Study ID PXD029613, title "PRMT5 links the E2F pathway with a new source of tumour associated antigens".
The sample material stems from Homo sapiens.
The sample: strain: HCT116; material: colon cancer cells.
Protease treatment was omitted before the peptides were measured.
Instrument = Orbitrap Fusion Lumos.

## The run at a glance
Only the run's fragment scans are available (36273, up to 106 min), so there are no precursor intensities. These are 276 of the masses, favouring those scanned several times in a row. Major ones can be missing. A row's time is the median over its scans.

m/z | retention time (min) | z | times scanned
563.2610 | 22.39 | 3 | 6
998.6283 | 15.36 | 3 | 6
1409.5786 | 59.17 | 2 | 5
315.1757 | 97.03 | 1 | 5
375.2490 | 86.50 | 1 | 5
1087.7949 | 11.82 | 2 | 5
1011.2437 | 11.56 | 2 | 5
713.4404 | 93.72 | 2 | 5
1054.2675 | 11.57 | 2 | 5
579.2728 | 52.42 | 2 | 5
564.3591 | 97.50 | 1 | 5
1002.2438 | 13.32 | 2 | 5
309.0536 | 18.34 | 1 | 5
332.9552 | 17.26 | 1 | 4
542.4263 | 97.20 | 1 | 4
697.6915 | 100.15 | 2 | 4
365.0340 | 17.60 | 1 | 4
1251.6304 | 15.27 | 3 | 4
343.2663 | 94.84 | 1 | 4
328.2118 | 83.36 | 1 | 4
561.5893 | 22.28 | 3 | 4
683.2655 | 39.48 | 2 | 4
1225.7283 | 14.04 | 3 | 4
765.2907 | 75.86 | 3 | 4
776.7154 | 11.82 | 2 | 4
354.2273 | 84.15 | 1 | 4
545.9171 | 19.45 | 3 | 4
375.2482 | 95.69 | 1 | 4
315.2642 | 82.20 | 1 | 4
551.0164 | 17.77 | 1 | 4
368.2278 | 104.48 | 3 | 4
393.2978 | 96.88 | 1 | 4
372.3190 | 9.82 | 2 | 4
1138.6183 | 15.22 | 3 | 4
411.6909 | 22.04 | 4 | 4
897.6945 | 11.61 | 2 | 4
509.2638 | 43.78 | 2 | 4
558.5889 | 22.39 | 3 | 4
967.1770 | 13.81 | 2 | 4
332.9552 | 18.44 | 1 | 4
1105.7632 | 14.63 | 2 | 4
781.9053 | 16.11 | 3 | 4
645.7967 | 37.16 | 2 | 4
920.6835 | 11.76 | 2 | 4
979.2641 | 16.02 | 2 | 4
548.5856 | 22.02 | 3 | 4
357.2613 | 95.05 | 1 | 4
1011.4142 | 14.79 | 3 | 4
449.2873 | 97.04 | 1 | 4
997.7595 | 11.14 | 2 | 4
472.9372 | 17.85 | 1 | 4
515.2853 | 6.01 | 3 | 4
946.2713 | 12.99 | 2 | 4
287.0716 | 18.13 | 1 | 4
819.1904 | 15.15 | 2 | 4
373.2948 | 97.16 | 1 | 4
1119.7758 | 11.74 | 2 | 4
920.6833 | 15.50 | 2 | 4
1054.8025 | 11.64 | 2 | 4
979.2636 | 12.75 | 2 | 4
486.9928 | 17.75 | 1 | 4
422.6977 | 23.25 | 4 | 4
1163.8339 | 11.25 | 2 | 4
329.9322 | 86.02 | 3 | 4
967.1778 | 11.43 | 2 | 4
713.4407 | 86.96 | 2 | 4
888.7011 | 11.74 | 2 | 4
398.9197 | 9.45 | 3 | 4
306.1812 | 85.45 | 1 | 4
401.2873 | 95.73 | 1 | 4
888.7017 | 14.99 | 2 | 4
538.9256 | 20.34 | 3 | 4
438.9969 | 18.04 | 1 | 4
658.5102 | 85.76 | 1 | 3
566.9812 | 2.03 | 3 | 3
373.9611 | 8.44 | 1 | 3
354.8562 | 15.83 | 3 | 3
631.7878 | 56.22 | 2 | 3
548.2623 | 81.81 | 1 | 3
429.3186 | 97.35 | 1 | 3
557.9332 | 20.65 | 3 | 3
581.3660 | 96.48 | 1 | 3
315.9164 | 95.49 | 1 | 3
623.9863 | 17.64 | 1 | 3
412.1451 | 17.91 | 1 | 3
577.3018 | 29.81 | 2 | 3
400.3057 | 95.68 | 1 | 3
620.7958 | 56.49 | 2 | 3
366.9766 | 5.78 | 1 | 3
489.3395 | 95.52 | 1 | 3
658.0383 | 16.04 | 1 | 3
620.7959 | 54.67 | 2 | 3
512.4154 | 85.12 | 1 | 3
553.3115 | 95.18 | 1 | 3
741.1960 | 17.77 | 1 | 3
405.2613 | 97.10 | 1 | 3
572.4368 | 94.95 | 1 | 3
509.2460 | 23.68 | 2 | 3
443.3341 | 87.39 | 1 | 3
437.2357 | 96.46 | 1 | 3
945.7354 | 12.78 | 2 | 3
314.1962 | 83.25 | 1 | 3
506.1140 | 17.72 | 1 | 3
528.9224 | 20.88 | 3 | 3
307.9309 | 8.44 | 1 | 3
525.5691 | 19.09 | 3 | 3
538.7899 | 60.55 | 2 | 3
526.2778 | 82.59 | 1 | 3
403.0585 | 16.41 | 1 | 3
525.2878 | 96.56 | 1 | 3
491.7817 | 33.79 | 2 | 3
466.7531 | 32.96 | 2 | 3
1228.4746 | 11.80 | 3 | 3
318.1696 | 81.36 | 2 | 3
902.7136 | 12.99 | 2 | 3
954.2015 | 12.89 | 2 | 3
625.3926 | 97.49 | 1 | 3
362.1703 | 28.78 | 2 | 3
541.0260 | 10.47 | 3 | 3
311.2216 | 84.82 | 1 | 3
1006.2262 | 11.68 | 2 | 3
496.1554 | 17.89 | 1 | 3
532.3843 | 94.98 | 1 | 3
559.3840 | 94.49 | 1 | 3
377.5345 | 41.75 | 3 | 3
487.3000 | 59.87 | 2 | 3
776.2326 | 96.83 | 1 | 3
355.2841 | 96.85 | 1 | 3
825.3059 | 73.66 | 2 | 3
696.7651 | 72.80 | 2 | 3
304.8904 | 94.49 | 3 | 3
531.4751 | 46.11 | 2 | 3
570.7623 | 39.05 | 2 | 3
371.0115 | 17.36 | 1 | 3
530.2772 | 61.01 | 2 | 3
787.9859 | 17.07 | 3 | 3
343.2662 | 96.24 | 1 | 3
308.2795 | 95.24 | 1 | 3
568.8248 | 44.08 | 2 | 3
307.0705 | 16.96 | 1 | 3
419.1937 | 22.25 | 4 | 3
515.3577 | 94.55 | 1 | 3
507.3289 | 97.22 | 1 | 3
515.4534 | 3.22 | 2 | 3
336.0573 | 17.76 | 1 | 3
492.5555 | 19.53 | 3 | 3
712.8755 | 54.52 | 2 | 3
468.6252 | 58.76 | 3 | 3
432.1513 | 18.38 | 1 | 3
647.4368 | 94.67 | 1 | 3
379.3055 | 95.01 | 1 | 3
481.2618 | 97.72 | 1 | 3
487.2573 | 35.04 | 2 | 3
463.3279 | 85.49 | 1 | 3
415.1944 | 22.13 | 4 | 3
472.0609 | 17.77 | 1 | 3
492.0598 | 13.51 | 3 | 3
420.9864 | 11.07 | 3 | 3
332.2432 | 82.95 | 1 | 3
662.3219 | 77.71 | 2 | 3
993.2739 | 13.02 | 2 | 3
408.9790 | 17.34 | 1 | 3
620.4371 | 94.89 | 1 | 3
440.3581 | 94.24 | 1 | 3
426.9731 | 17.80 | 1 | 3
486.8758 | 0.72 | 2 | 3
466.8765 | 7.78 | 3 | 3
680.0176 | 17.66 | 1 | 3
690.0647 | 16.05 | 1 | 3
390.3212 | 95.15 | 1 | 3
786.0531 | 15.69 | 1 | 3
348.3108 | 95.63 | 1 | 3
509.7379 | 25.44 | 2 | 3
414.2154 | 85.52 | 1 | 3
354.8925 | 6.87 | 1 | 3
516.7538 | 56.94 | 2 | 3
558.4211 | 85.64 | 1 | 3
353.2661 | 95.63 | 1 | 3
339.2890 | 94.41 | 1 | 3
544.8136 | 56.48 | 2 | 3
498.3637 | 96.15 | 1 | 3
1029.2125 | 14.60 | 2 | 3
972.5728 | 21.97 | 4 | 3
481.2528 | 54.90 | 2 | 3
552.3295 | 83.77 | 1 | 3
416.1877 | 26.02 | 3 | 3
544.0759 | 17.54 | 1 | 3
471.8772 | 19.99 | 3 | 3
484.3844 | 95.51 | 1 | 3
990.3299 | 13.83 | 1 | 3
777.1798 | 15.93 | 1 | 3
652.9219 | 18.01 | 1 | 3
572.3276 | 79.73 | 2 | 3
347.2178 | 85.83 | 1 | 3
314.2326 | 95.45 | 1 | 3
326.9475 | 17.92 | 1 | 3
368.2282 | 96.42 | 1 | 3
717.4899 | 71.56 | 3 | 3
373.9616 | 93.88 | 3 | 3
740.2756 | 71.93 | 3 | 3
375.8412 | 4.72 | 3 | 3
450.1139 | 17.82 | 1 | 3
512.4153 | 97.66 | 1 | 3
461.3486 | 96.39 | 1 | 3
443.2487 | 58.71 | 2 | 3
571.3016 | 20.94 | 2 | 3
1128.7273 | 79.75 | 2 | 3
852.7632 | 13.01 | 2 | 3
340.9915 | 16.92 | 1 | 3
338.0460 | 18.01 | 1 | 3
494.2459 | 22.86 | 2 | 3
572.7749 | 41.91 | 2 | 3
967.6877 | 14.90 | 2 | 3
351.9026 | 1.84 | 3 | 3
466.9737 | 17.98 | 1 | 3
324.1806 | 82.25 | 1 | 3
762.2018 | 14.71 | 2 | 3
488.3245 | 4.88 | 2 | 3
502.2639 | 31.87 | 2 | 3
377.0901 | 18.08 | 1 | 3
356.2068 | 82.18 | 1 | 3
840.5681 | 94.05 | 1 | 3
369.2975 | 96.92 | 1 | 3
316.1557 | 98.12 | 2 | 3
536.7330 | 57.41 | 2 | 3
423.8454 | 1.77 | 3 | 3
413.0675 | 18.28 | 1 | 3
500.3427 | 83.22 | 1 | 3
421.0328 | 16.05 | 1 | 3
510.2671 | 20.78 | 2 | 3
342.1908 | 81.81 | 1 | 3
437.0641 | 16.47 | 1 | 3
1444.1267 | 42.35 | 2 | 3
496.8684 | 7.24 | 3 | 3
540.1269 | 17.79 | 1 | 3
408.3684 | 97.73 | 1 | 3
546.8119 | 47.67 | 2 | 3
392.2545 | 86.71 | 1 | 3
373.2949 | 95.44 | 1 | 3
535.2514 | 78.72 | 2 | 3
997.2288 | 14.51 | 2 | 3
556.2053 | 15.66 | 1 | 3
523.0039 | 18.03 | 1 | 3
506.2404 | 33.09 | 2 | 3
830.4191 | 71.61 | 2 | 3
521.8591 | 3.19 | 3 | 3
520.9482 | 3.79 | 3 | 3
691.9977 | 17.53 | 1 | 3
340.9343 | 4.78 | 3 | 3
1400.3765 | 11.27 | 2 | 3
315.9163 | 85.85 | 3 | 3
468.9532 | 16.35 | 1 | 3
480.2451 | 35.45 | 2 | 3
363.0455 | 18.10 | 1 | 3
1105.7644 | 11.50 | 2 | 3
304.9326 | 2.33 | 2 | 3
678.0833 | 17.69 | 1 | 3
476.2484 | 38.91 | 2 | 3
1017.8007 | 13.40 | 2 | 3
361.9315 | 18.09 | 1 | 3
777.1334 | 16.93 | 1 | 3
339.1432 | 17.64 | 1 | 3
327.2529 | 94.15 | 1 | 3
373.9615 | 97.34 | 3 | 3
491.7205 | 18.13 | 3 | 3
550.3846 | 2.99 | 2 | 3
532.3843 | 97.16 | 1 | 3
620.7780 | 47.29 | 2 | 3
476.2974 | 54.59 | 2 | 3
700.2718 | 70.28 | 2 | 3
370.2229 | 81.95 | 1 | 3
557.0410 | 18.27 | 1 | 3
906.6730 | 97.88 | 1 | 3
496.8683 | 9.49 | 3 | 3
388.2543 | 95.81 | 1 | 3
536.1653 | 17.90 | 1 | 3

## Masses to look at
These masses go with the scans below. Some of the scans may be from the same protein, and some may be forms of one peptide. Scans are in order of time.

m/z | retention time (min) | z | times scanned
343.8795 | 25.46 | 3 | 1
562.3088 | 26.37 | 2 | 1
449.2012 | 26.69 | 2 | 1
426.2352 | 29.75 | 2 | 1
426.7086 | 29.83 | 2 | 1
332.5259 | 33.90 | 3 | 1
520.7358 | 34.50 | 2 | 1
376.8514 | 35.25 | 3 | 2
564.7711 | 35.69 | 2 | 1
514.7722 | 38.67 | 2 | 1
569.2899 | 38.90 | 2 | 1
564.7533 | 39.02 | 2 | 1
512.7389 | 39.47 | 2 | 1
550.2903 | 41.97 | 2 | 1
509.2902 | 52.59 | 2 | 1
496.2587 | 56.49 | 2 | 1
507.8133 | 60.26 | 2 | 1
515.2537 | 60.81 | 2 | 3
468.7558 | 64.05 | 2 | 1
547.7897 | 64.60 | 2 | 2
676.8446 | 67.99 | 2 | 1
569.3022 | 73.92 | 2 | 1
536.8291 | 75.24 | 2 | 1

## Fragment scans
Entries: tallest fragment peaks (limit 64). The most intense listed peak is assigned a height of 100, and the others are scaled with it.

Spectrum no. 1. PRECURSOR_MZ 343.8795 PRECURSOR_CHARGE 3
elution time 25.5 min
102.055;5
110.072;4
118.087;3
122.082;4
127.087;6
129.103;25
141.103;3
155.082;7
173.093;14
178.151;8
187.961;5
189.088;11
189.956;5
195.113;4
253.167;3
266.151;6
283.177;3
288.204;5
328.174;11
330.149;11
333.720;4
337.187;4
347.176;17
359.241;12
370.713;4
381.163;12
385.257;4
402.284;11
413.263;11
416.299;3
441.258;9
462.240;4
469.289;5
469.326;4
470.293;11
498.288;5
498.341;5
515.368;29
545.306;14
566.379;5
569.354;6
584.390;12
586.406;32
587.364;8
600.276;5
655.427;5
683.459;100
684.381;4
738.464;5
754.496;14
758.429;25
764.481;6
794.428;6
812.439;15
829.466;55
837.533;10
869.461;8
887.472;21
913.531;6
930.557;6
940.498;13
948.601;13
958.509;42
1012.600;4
Fragment assignments: y1 = 118.087, y3 = 402.284, y4 = 515.368, y5 = 586.406, y6 = 683.459, y7 = 754.496, b3 = 347.176, y3-NH3 = 385.257, y4-NH3 = 498.341, y6-NH3++ = 333.720, y8-CH4SO = 837.533, b3-CH4SO = 283.177, b3-NH3 = 330.149, internal ALRK = 469.326, internal PALRK = 566.379
Peptide call: KM[+15.9949]APALRKV
Reliability: near certain
Not ruled out: none
From: NADH dehydrogenase [ubiquinone] iron-sulfur protein 7, mitochondrial (NDUFS7, O75251)

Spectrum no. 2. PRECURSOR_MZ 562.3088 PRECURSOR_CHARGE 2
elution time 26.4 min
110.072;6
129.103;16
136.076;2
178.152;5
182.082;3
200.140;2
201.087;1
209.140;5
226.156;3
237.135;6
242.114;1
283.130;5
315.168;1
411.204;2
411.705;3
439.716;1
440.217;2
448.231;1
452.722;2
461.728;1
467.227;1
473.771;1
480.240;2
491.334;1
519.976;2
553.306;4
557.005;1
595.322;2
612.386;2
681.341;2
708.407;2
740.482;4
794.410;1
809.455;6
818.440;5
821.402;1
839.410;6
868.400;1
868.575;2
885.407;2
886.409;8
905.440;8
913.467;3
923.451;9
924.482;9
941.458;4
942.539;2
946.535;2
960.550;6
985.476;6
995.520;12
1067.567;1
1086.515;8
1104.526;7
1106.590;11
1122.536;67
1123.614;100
Fragment assignments: y1 = 182.082, y3 = 467.227, y4 = 595.322, y5 = 708.407, y6 = 809.455, y7 = 924.482, y8 = 995.520, b2 = 200.140, b3 = 315.168, b8 = 942.539, prec-H2O++ = 553.306, prec = 1123.614, Imm-Y = 136.076
Peptide call: KADTLKERY
Reliability: very likely
Not ruled out: none
From: Casein kinase I isoform gamma-1 (CSNK1G1, Q9HCP0) (or a close relative)

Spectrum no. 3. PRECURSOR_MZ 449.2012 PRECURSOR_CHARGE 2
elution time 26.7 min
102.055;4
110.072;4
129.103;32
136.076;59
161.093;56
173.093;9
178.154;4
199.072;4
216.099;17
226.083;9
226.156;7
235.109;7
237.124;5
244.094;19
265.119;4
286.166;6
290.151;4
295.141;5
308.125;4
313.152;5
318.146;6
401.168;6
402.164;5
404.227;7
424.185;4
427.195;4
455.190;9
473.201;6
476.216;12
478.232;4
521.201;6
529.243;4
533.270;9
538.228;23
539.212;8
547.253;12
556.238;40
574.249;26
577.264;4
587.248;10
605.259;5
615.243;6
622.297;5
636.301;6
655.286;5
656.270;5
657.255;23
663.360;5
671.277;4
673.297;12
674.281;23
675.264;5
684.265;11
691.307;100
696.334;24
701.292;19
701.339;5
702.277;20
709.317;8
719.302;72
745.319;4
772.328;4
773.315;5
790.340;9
Fragment assignments: y2 = 161.093, b2 = 244.094, b4 = 402.164, b5 = 473.201, b6 = 574.249, y5-H2O = 478.232, y7-H2O = 636.301, b2-H2O = 226.083, b5-H2O = 455.190, b6-H2O = 556.238, b7-H2O = 719.302, b8-H2O = 790.340, a2 = 216.099, Imm-E = 102.055, Imm-Y = 136.076
Peptide call: NEGTATYAA
Reliability: near certain
Not ruled out: none
From: Junction plakoglobin (JUP, P14923)

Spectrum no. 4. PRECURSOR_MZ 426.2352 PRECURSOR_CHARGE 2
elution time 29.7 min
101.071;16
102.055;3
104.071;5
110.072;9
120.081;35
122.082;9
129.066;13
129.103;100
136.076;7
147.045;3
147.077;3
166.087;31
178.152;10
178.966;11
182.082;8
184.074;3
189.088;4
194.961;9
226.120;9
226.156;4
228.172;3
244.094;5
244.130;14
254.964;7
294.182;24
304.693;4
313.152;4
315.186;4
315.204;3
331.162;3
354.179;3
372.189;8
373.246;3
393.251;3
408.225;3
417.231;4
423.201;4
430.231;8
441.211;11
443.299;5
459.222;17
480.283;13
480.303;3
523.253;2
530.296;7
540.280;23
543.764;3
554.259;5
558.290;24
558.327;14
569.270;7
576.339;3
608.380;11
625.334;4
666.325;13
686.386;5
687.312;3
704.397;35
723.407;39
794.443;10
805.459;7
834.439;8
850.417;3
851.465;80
Fragment assignments: y1 = 166.087, y2 = 294.182, y3 = 393.251, y4 = 480.283, y5 = 608.380, y5++ = 304.693, y6 = 723.407, y7 = 794.443, b2 = 129.066, b3 = 244.094, b4 = 372.189, b5 = 459.222, b6 = 558.290, b7 = 686.386, b4-H2O = 354.179, b5-H2O = 441.211, b6-H2O = 540.280, a2 = 101.071, a6 = 530.296, prec-H2O++ = 417.231, prec = 851.465, internal DKS-H2O = 313.152, internal KSV = 315.204, internal DKS = 331.162, internal DKSV = 430.231, internal KSVK = 443.299, Imm-F = 120.081
Peptide call: GADKSVKF
Reliability: near certain
Not ruled out: none
From: WD repeat-containing protein 3 (WDR3, Q9UNX4)

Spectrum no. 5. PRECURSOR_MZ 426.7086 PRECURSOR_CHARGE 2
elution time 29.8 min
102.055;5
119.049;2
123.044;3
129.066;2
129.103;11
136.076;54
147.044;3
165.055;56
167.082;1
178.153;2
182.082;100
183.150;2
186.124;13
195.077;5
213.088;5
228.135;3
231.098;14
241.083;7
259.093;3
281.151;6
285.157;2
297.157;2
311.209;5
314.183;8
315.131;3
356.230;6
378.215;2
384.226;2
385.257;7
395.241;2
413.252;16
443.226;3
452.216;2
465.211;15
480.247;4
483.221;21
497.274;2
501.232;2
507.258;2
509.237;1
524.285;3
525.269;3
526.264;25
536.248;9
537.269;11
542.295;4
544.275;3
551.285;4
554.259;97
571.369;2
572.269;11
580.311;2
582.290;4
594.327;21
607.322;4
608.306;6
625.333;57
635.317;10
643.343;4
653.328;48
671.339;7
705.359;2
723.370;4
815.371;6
Fragment assignments: y1 = 182.082, y2 = 281.151, y6 = 594.327, y7 = 723.370, b2 = 259.093, b5 = 501.232, b6 = 572.269, b7 = 671.339, y7-H2O = 705.359, b2-H2O = 241.083, b5-H2O = 483.221, b6-H2O = 554.259, b7-H2O = 653.328, a1 = 102.055, a2 = 231.098, a6 = 544.275, a7 = 643.343, internal GA = 129.066, internal GK = 186.124, internal GAV = 228.135, internal GKGA = 314.183, internal KGAV = 356.230, Imm-Y = 136.076
Peptide call: EEGKGAVY
Reliability: near certain
Not ruled out: none
From: Proteasome subunit beta type-1 (PSMB1, P20618)

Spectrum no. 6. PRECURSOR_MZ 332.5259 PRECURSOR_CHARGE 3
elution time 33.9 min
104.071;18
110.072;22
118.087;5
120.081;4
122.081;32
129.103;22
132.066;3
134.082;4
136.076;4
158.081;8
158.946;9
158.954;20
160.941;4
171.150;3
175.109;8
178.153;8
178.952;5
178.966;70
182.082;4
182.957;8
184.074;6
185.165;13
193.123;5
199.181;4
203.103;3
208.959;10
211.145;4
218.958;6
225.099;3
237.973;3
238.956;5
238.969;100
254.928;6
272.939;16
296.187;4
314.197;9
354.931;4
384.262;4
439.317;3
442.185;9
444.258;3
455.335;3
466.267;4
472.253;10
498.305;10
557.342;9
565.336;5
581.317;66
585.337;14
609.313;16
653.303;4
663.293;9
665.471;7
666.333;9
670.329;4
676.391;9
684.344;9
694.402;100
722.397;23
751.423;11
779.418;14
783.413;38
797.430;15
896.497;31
Fragment assignments: y1 = 118.087, y2 = 175.109, y6 = 670.329, y7 = 783.413, y8 = 896.497, y6-NH3 = 653.303, a2 = 185.165, Imm-H = 110.072
Peptide call: VILRDSHGV
Reliability: very likely
Not ruled out: none
From: Small ribosomal subunit protein uS15 (RPS13, P62277)

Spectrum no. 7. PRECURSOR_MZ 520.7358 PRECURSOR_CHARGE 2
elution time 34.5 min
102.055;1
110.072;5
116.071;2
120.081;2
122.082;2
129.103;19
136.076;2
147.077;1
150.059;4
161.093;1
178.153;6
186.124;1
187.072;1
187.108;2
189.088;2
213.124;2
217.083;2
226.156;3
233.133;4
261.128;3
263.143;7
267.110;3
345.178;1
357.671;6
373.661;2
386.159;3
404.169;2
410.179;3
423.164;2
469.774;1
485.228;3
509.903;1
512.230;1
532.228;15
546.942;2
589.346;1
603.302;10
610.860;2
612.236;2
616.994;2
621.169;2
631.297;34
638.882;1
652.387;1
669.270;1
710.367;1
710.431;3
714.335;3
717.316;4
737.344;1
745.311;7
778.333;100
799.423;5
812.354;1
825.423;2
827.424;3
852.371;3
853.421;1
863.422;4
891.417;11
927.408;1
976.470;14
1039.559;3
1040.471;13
Fragment assignments: y1 = 150.059, y2 = 263.143, y3 = 410.179, b2 = 267.110, b3 = 404.169, b4 = 532.228, b5 = 631.297, b6 = 778.333, b7 = 891.417, y6-CH4SO = 710.367, b3-H2O = 386.159, b6-CH4SO = 714.335, b7-CH4SO = 827.424, a5 = 603.302, a7 = 863.422, prec = 1040.471, internal M[+15.9949]L-CO = 233.133, internal M[+15.9949]L = 261.128, internal HQVM[+15.9949] = 512.230, Imm-E = 102.055, Imm-H = 110.072
Peptide call: HEHQVM[+15.9949]LM
Reliability: near certain
Not ruled out: none
From: Non-POU domain-containing octamer-binding protein (NONO, Q15233)

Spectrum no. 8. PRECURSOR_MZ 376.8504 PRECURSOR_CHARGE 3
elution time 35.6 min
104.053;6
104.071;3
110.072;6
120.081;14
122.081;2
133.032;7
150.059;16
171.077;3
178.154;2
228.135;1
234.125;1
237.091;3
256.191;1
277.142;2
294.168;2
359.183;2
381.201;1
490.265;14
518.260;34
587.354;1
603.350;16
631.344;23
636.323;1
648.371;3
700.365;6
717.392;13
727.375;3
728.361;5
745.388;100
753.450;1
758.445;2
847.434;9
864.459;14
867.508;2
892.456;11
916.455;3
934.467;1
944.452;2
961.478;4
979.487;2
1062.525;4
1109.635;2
Fragment assignments: y1 = 150.059, y2 = 237.091, b2 = 294.168, b3 = 381.201, b4 = 518.260, b5 = 631.344, b6 = 745.388, b7 = 892.456, b8 = 979.487, b2-NH3 = 277.142, b6-H2O = 727.375, b6-NH3 = 728.361, b8-H2O = 961.478, a4 = 490.265, a5 = 603.350, a6 = 717.392, a7 = 864.459, internal LN = 228.135, Imm-M = 104.053, Imm-H = 110.072, Imm-F = 120.081
Peptide call: HRSHLNFSM
Reliability: near certain
Not ruled out: none
From: Nuclear pore complex protein Nup153 (NUP153, P49790)

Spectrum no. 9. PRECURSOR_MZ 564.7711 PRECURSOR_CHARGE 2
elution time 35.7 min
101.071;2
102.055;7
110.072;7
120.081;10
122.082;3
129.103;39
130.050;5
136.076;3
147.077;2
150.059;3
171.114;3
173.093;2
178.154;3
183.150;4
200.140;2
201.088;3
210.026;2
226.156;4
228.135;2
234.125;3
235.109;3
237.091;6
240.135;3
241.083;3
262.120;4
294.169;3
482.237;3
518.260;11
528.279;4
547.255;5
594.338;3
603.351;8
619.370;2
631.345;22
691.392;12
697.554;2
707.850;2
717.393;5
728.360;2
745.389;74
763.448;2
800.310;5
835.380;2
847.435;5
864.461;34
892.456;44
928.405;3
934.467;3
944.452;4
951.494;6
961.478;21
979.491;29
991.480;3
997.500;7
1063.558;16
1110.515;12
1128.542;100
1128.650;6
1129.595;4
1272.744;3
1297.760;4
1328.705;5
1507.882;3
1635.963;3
The same neutral mass as scan 8, at another charge and at about the same time. Shared peaks include that scan's b2, b4, b5, b6, b7, b8, y1 and y2.
Fragment assignments: y1 = 150.059, y2 = 237.091, y7 = 835.380, y8 = 991.480, b2 = 294.169, b4 = 518.260, b5 = 631.345, b6 = 745.389, b7 = 892.456, b8 = 979.491, b6-NH3 = 728.360, b8-H2O = 961.478, a5 = 603.351, a6 = 717.393, a7 = 864.461, a8 = 951.494, prec = 1128.542, Imm-H = 110.072, Imm-F = 120.081
Peptide call: HRSHLNFSM
Reliability: near certain
Not ruled out: none
From: Nuclear pore complex protein Nup153 (NUP153, P49790)

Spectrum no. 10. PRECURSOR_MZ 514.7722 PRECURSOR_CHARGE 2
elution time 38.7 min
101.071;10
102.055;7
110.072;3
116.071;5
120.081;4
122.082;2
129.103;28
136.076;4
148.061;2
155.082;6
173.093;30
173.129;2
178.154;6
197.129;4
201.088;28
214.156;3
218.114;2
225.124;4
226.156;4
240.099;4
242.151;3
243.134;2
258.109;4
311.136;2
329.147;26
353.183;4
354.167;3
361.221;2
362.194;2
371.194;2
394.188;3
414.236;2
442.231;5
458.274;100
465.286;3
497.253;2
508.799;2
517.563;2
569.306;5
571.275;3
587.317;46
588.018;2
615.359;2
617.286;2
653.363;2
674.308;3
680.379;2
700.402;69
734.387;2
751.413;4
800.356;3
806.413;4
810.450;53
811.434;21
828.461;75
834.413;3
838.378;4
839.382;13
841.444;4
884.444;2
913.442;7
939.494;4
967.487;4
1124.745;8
Fragment assignments: y3 = 361.221, y4 = 458.274, y5 = 587.317, y6 = 700.402, y7 = 828.461, b2 = 201.088, b3 = 329.147, b4 = 442.231, b5 = 571.275, y5-H2O = 569.306, y7-H2O = 810.450, y7-NH3 = 811.434, y8-H2O = 939.494, b3-H2O = 311.136, b7-H2O = 806.413, a2 = 173.093, a4 = 414.236, internal QL-CO = 214.156, internal LE-H2O = 225.124, internal EQ-H2O = 240.099, internal QL = 242.151, internal LE = 243.134, internal EQ = 258.109, internal EQL-H2O = 353.183, internal EQL = 371.194, Imm-Q = 101.071, Imm-E = 102.055
Peptide call: AEQLEPRVS
Reliability: near certain
Not ruled out: none
From: Pre-mRNA-splicing factor 38A (PRPF38A, Q8NAV1)

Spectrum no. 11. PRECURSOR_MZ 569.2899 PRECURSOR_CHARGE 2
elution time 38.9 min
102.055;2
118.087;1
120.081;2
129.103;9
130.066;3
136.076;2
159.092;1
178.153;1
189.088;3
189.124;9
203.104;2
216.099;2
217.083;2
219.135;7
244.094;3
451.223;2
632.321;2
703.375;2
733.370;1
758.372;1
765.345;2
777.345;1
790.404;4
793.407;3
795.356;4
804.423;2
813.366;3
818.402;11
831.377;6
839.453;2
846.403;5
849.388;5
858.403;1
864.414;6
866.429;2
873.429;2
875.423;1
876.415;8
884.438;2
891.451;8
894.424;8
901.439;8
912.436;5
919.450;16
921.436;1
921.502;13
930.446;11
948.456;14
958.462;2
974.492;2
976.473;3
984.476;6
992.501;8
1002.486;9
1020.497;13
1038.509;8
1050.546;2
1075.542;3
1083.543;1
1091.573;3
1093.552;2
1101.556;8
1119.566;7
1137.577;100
Fragment assignments: y1 = 118.087, y2 = 219.135, y6 = 793.407, y7 = 921.502, y8 = 1050.546, b2 = 217.083, b5 = 632.321, b6 = 818.402, b7 = 919.450, b8 = 1020.497, b7-H2O = 901.439, b7-H2O++ = 451.223, b8-H2O = 1002.486, a2 = 189.088, a6 = 790.404, a7 = 891.451, a8 = 992.501, prec = 1137.577, Imm-E = 102.055, Imm-W = 159.092
Peptide call: SEKRMWTTV
Reliability: near certain
Not ruled out: none
From: UL16-binding protein 2 (ULBP2, Q9BZM5) (or a close relative)

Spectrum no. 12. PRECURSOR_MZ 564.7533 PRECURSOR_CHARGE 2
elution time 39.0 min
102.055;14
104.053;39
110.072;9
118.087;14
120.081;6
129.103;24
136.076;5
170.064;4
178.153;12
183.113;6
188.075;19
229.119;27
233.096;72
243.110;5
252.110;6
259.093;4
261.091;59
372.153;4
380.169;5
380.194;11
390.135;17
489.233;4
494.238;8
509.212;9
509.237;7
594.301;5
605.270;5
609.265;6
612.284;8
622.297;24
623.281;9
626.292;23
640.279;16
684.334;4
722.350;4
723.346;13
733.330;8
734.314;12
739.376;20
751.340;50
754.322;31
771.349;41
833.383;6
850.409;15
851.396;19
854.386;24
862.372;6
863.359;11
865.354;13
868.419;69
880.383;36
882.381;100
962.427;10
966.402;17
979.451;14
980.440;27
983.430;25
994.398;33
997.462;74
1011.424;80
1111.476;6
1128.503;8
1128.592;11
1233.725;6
Fragment assignments: y1 = 118.087, y4 = 489.233, y5 = 626.292, y6 = 739.376, y7 = 868.419, y8 = 997.462, b2 = 261.091, b3 = 390.135, b5 = 640.279, b6 = 754.322, b7 = 882.381, b8 = 1011.424, y2-H2O = 229.119, y5-NH3 = 609.265, y6-NH3 = 722.350, y7-H2O = 850.409, y7-NH3 = 851.396, y8-H2O = 979.451, y8-NH3 = 980.440, b7-NH3 = 865.354, b8-NH3 = 994.398, a2 = 233.096, a5 = 612.284, a7 = 854.386, a8 = 983.430, prec = 1128.503, internal NQ = 243.110, internal HN = 252.110, internal EE = 259.093, internal NQE = 372.153, internal HNQ = 380.169, internal ELH = 380.194, internal ELHN = 494.238, internal HNQE = 509.212, internal EELH = 509.237, Imm-E = 102.055, Imm-M = 104.053, Imm-H = 110.072
Peptide call: MEELHNQEV
Reliability: near certain
Not ruled out: none
From: Non-POU domain-containing octamer-binding protein (NONO, Q15233)

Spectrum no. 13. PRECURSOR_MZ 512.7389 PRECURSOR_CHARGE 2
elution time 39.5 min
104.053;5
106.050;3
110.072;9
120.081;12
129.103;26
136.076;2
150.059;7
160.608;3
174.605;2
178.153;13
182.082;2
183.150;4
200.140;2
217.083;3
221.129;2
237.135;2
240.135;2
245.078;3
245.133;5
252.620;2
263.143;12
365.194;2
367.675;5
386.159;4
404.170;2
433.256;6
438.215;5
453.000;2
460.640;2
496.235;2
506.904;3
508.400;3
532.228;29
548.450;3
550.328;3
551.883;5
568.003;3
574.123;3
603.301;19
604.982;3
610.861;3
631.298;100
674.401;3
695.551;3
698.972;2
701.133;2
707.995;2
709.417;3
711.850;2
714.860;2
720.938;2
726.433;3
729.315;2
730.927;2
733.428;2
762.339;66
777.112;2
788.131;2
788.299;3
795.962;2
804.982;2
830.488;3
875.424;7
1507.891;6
Compared with scan 7, this peptide measures about 15.99 Da lighter. The peaks in common include scan 7's b3, b4, b5, y1 and y2. Shifted by that mass: that scan's b6 to 762.339, b7 to 875.424.
Fragment assignments: y1 = 150.059, y2 = 263.143, b3 = 404.170, b4 = 532.228, b5 = 631.298, b6 = 762.339, b7 = 875.424, b7++ = 438.215, y2-H2O = 245.133, b3-H2O = 386.159, a5 = 603.301, internal HQV = 365.194, internal HQVM = 496.235, Imm-M = 104.053, Imm-H = 110.072
Peptide call: HEHQVMLM
Reliability: near certain
Not ruled out: none
From: Non-POU domain-containing octamer-binding protein (NONO, Q15233)

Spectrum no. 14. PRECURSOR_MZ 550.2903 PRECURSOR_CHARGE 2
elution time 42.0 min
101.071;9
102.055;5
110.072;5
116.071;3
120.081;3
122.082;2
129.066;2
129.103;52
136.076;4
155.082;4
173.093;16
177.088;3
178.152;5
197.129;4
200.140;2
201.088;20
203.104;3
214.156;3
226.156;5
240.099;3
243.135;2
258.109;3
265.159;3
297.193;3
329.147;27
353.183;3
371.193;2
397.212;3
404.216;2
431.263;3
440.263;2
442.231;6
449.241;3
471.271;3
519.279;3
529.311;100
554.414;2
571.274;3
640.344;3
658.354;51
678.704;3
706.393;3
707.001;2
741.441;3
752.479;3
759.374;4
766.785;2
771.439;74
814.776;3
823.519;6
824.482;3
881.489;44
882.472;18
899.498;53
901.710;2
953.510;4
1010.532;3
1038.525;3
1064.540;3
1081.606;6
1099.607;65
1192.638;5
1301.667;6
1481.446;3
Against scan 10, this peptide measures about 71.04 Da heavier. Recurring here: that scan's b2, b3, b4 and b5. Shifted by that mass: that scan's y4 to 529.311 (y5 here), y5 to 658.354 (y6 here), y6 to 771.439 (y7 here), y7 to 899.498 (y8 here).
Fragment assignments: y2 = 177.088, y5 = 529.311, y5++ = 265.159, y6 = 658.354, y7 = 771.439, y8 = 899.498, b2 = 201.088, b3 = 329.147, b4 = 442.231, b5 = 571.274, b9 = 1010.532, y6-H2O = 640.344, y8-H2O = 881.489, y8-NH3 = 882.472, a2 = 173.093, internal EQ-H2O = 240.099, internal LE = 243.135, internal EQ = 258.109, internal EQL-H2O = 353.183, internal EQL = 371.193, internal PRVS = 440.263, Imm-Q = 101.071, Imm-E = 102.055
Peptide call: AEQLEPRVSA
Reliability: near certain
Not ruled out: none
From: Pre-mRNA-splicing factor 38A (PRPF38A, Q8NAV1)

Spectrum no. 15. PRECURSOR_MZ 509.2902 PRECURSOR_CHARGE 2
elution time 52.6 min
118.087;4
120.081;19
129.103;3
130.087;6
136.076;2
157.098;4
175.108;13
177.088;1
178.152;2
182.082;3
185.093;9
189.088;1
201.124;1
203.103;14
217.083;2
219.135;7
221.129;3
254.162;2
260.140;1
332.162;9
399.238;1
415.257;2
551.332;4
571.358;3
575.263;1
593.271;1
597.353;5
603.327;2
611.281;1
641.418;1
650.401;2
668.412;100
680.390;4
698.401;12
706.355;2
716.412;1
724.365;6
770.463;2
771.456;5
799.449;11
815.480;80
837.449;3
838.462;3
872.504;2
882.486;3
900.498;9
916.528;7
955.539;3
Fragment assignments: y1 = 118.087, y2 = 219.135, y4 = 415.257, y5 = 571.358, y6 = 668.412, y7 = 815.480, y8 = 916.528, b2 = 203.103, b5 = 603.327, b7 = 799.449, b8 = 900.498, y2-H2O = 201.124, y6-H2O = 650.401, y7-H2O++ = 399.238, b2-H2O = 185.093, b3-H2O = 332.162, b8-H2O = 882.486, a2 = 175.108, a7 = 771.456, a8 = 872.504, internal PR = 254.162, internal PRPVT = 551.332, Imm-F = 120.081
Peptide call: TTFPRPVTV
Reliability: near certain
Not ruled out: none
From: Non-POU domain-containing octamer-binding protein (NONO, Q15233)

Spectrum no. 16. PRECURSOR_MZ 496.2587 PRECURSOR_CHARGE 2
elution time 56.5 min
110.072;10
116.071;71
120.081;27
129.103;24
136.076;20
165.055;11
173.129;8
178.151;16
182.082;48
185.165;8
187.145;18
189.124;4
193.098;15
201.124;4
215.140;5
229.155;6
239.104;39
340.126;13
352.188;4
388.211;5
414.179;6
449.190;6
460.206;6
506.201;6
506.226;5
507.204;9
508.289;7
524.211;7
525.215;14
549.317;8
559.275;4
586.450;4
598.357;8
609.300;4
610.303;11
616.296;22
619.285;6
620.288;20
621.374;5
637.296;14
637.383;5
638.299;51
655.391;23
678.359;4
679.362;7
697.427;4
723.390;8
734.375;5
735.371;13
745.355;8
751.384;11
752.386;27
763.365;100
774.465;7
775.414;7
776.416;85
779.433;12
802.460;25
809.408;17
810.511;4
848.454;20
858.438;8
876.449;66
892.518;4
Fragment assignments: y1 = 116.071, y2 = 229.155, y7 = 734.375, b4 = 460.206, b5 = 559.275, b6 = 616.296, b7 = 763.365, b8 = 876.449, b7-H2O = 745.355, b8-H2O = 858.438, a7 = 735.371, a8 = 848.454, Imm-F = 120.081
Peptide call: KESDVGFIP
Reliability: near certain
Not ruled out: none
From: HBS1-like protein (HBS1L, Q9Y450)

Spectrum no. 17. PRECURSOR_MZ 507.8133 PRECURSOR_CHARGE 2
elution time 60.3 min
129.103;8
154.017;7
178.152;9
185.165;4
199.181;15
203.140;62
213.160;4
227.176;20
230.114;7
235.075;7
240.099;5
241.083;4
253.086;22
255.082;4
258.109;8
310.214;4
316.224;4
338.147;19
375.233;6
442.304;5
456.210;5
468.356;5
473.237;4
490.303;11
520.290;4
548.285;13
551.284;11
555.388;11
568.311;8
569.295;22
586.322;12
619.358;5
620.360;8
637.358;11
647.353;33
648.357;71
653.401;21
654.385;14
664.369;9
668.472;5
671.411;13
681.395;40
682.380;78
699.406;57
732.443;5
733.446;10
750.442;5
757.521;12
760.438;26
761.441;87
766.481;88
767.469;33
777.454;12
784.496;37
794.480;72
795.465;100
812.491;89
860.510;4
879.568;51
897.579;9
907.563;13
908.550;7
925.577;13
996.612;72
Fragment assignments: y2 = 203.140, y3 = 316.224, y7 = 757.521, b2 = 258.109, b4 = 473.237, b5 = 586.322, b6 = 699.406, b7 = 812.491, b8 = 925.577, b2-H2O = 240.099, b2-NH3 = 241.083, b4-NH3 = 456.210, b5-H2O = 568.311, b5-NH3 = 569.295, b6-H2O = 681.395, b6-NH3 = 682.380, b7-H2O = 794.480, b7-NH3 = 795.465, b8-H2O = 907.563, b8-NH3 = 908.550, a2 = 230.114, a6 = 671.411, a7 = 784.496, a8 = 897.579, internal LI-CO = 199.181, internal LI = 227.176, internal SKLI = 442.304, internal KLII = 468.356
Peptide call: QESKLIILA
Reliability: near certain
Not ruled out: none
From: Junction plakoglobin (JUP, P14923) (or a close relative)

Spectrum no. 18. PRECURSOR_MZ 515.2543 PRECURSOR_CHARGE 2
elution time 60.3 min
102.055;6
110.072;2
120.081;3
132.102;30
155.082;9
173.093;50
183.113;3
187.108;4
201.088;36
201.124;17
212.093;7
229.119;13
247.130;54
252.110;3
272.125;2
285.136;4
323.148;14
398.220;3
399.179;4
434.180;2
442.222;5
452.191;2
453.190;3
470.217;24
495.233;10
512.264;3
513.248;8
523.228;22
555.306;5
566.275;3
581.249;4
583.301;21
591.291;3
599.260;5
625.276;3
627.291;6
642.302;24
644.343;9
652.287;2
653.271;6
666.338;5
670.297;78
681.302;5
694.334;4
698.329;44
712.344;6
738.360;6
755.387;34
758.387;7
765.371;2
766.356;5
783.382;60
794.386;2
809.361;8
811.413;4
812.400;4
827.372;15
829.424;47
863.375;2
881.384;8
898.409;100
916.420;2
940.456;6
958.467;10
Fragment assignments: y1 = 132.102, y2 = 247.130, y5 = 644.343, y6 = 758.387, y7 = 829.424, y8 = 958.467, b2 = 201.088, b3 = 272.125, b5 = 523.228, b6 = 670.297, b7 = 783.382, b8 = 898.409, y2-H2O = 229.119, y7-H2O = 811.413, y7-NH3 = 812.400, y8-H2O = 940.456, b6-H2O = 652.287, b6-NH3 = 653.271, b7-H2O = 765.371, b7-NH3 = 766.356, b8-NH3 = 881.384, a2 = 173.093, a5 = 495.233, a6 = 642.302, a7 = 755.387, internal NH = 252.110, internal HF = 285.136, internal ANH = 323.148, internal HFI = 398.220, internal NHF = 399.179, internal EANH = 452.191, internal ANHF = 470.217, internal NHFI = 512.264, internal HFID = 513.248, Imm-E = 102.055, Imm-H = 110.072, Imm-F = 120.081
Peptide call: AEANHFIDL
Reliability: near certain
Not ruled out: none
From: UDP-N-acetylglucosamine--peptide N-acetylglucosaminyltransferase 110 kDa subunit (OGT, O15294)

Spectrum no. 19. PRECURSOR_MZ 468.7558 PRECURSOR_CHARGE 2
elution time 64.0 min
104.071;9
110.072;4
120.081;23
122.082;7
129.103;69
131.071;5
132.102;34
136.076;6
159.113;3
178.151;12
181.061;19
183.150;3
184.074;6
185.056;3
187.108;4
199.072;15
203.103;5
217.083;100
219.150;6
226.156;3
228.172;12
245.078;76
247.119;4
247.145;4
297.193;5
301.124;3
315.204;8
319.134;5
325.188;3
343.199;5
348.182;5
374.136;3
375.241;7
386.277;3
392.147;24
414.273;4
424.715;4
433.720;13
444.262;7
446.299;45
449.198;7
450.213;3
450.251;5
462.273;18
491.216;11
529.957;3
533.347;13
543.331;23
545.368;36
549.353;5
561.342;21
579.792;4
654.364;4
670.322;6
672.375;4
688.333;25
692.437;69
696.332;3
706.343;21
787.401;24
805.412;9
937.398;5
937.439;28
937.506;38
Fragment assignments: y1 = 132.102, y4 = 446.299, y5 = 545.368, y6 = 692.437, b2 = 245.078, b3 = 392.147, b4 = 491.216, b6 = 706.343, b7 = 805.412, b3-H2O = 374.136, b6-H2O = 688.333, b7-H2O = 787.401, a2 = 217.083, internal SV-CO = 159.113, internal SV = 187.108, internal FV-CO = 219.150, internal VK = 228.172, internal FV = 247.145, internal VKS-H2O = 297.193, internal VKS = 315.204, internal FVK = 375.241, internal VKSV = 414.273, internal FVKS = 462.273, Imm-F = 120.081
Peptide call: DEFVKSVL
Reliability: near certain
Not ruled out: none
From: DNA-dependent protein kinase catalytic subunit (PRKDC, P78527)

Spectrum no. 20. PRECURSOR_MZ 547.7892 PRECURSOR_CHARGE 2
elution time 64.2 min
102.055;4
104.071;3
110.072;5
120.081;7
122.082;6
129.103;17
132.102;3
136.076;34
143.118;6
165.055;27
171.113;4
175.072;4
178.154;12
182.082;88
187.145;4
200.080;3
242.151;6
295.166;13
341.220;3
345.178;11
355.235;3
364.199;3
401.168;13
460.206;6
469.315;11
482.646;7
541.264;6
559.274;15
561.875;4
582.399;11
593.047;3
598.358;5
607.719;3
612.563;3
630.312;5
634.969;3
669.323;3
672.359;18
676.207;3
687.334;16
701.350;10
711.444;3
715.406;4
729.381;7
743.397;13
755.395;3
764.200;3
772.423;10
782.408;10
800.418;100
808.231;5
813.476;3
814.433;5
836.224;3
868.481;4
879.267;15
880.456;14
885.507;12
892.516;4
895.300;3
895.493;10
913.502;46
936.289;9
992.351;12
Fragment assignments: y1 = 182.082, y2 = 295.166, y8 = 892.516, b4 = 460.206, b5 = 559.274, b6 = 672.359, b7 = 743.397, b8 = 800.418, b9 = 913.502, b5-H2O = 541.264, b8-H2O = 782.408, b9-H2O = 895.493, a2 = 175.072, a7 = 715.406, a8 = 772.423, a9 = 885.507, internal GL-CO = 143.118, internal GL = 171.113, internal IAG = 242.151, internal VIAG = 341.220, internal SEK = 345.178, internal IAGL = 355.235, Imm-E = 102.055, Imm-Y = 136.076
Peptide call: DSEKVIAGLY
Reliability: near certain
Not ruled out: none
From: DNA-dependent protein kinase catalytic subunit (PRKDC, P78527)

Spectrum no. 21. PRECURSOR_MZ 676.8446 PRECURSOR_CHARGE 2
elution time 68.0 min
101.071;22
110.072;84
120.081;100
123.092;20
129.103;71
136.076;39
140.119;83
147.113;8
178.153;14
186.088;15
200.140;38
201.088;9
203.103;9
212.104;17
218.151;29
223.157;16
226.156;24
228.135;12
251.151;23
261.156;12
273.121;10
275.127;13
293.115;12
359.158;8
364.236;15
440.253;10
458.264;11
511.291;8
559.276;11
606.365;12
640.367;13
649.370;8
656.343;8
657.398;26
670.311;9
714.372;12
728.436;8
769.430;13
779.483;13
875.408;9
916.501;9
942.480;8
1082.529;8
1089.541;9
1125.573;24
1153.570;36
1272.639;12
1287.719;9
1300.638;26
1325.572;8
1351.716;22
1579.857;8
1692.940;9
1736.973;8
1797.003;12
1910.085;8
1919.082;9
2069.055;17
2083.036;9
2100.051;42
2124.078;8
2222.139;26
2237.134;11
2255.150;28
Fragment assignments: nothing assigned
Peptide call: not identified

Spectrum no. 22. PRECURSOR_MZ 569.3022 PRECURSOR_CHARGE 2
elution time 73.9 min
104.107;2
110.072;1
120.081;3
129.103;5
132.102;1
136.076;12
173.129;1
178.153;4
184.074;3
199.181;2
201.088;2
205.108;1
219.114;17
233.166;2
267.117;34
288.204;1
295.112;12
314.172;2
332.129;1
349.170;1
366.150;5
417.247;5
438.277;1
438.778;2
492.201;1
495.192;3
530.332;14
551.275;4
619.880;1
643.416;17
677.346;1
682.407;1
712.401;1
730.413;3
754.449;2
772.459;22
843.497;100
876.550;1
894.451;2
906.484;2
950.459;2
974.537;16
Fragment assignments: y1 = 132.102, y2 = 288.204, y3 = 417.247, y4 = 530.332, y5 = 643.416, y6 = 772.459, y7 = 843.497, y8 = 974.537, b2 = 295.112, b3 = 366.150, b4 = 495.192, y6-H2O = 754.449, a2 = 267.117, internal AE = 201.088, internal AEL = 314.172, internal MAE = 332.129, Imm-Y = 136.076
Peptide call: YMAELIERL
Reliability: near certain
Not ruled out: none
From: Geminin (GMNN, O75496)

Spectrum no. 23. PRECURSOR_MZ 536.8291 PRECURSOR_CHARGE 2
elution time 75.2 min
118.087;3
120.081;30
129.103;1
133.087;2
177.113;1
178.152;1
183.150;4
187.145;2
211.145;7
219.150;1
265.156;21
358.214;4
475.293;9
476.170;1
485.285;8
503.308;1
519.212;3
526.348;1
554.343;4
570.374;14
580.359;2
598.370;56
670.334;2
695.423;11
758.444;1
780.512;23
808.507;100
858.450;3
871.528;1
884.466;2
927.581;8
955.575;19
Fragment assignments: y1 = 118.087, y2 = 265.156, y4 = 475.293, b4 = 485.285, b5 = 598.370, b6 = 695.423, b7 = 808.507, b8 = 955.575, b5-H2O = 580.359, a5 = 570.374, a7 = 780.512, a8 = 927.581, internal IP-CO = 183.150, internal IP = 211.145, internal PLF = 358.214, Imm-F = 120.081
Peptide call: RLNTIPLFV
Reliability: near certain
Not ruled out: none
From: Junction plakoglobin (JUP, P14923)

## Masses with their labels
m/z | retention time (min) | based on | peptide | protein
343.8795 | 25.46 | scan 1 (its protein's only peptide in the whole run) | KM[+15.9949]APALRKV | NDUFS7 (rests on one peptide)
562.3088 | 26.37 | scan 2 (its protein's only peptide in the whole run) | KADTLKERY | CSNK1G1 (or a close relative) (rests on one peptide)
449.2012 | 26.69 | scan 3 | NEGTATYAA | JUP
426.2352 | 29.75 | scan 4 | GADKSVKF | WDR3
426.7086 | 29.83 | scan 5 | EEGKGAVY | PSMB1
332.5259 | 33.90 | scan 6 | VILRDSHGV | RPS13
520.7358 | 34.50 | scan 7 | HEHQVM[+15.9949]LM | NONO
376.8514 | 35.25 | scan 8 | HRSHLNFSM | NUP153
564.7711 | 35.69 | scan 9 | HRSHLNFSM | NUP153
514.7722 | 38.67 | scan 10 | AEQLEPRVS | PRPF38A
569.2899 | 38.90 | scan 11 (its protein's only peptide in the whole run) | SEKRMWTTV | ULBP2 (or a close relative) (rests on one peptide)
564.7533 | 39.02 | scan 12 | MEELHNQEV | NONO
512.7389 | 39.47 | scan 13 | HEHQVMLM | NONO
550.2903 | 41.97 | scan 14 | AEQLEPRVSA | PRPF38A
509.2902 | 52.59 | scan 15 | TTFPRPVTV | NONO
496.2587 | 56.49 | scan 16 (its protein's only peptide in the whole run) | KESDVGFIP | HBS1L (rests on one peptide)
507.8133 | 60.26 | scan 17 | QESKLIILA | JUP (or a close relative)
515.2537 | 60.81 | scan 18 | AEANHFIDL | OGT
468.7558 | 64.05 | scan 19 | DEFVKSVL | PRKDC
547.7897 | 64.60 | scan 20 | DSEKVIAGLY | PRKDC
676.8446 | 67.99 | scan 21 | unassigned | -
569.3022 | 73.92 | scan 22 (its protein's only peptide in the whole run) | YMAELIERL | GMNN (rests on one peptide)
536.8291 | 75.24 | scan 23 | RLNTIPLFV | JUP

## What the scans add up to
- Scans 3, 17 and 23: 3 peptides of Junction plakoglobin (JUP, P14923). These scans cover residues 300-308, 582-590 and 638-646 of its 745 residues. 1 of the peptides could also come from a close relative.
- Scans 7, 12, 13 and 15: 3 peptides of Non-POU domain-containing octamer-binding protein (NONO, Q15233). These scans cover residues 216-224, 305-312 and 326-334 of its 471 residues.
- Scans 10 and 14: 2 peptides of Pre-mRNA-splicing factor 38A (PRPF38A, Q8NAV1). These scans cover residues 174-183 of its 312 residues.
- Scans 19 and 20: 2 peptides of DNA-dependent protein kinase catalytic subunit (PRKDC, P78527). These scans cover residues 566-573 and 3369-3378 of its 4128 residues.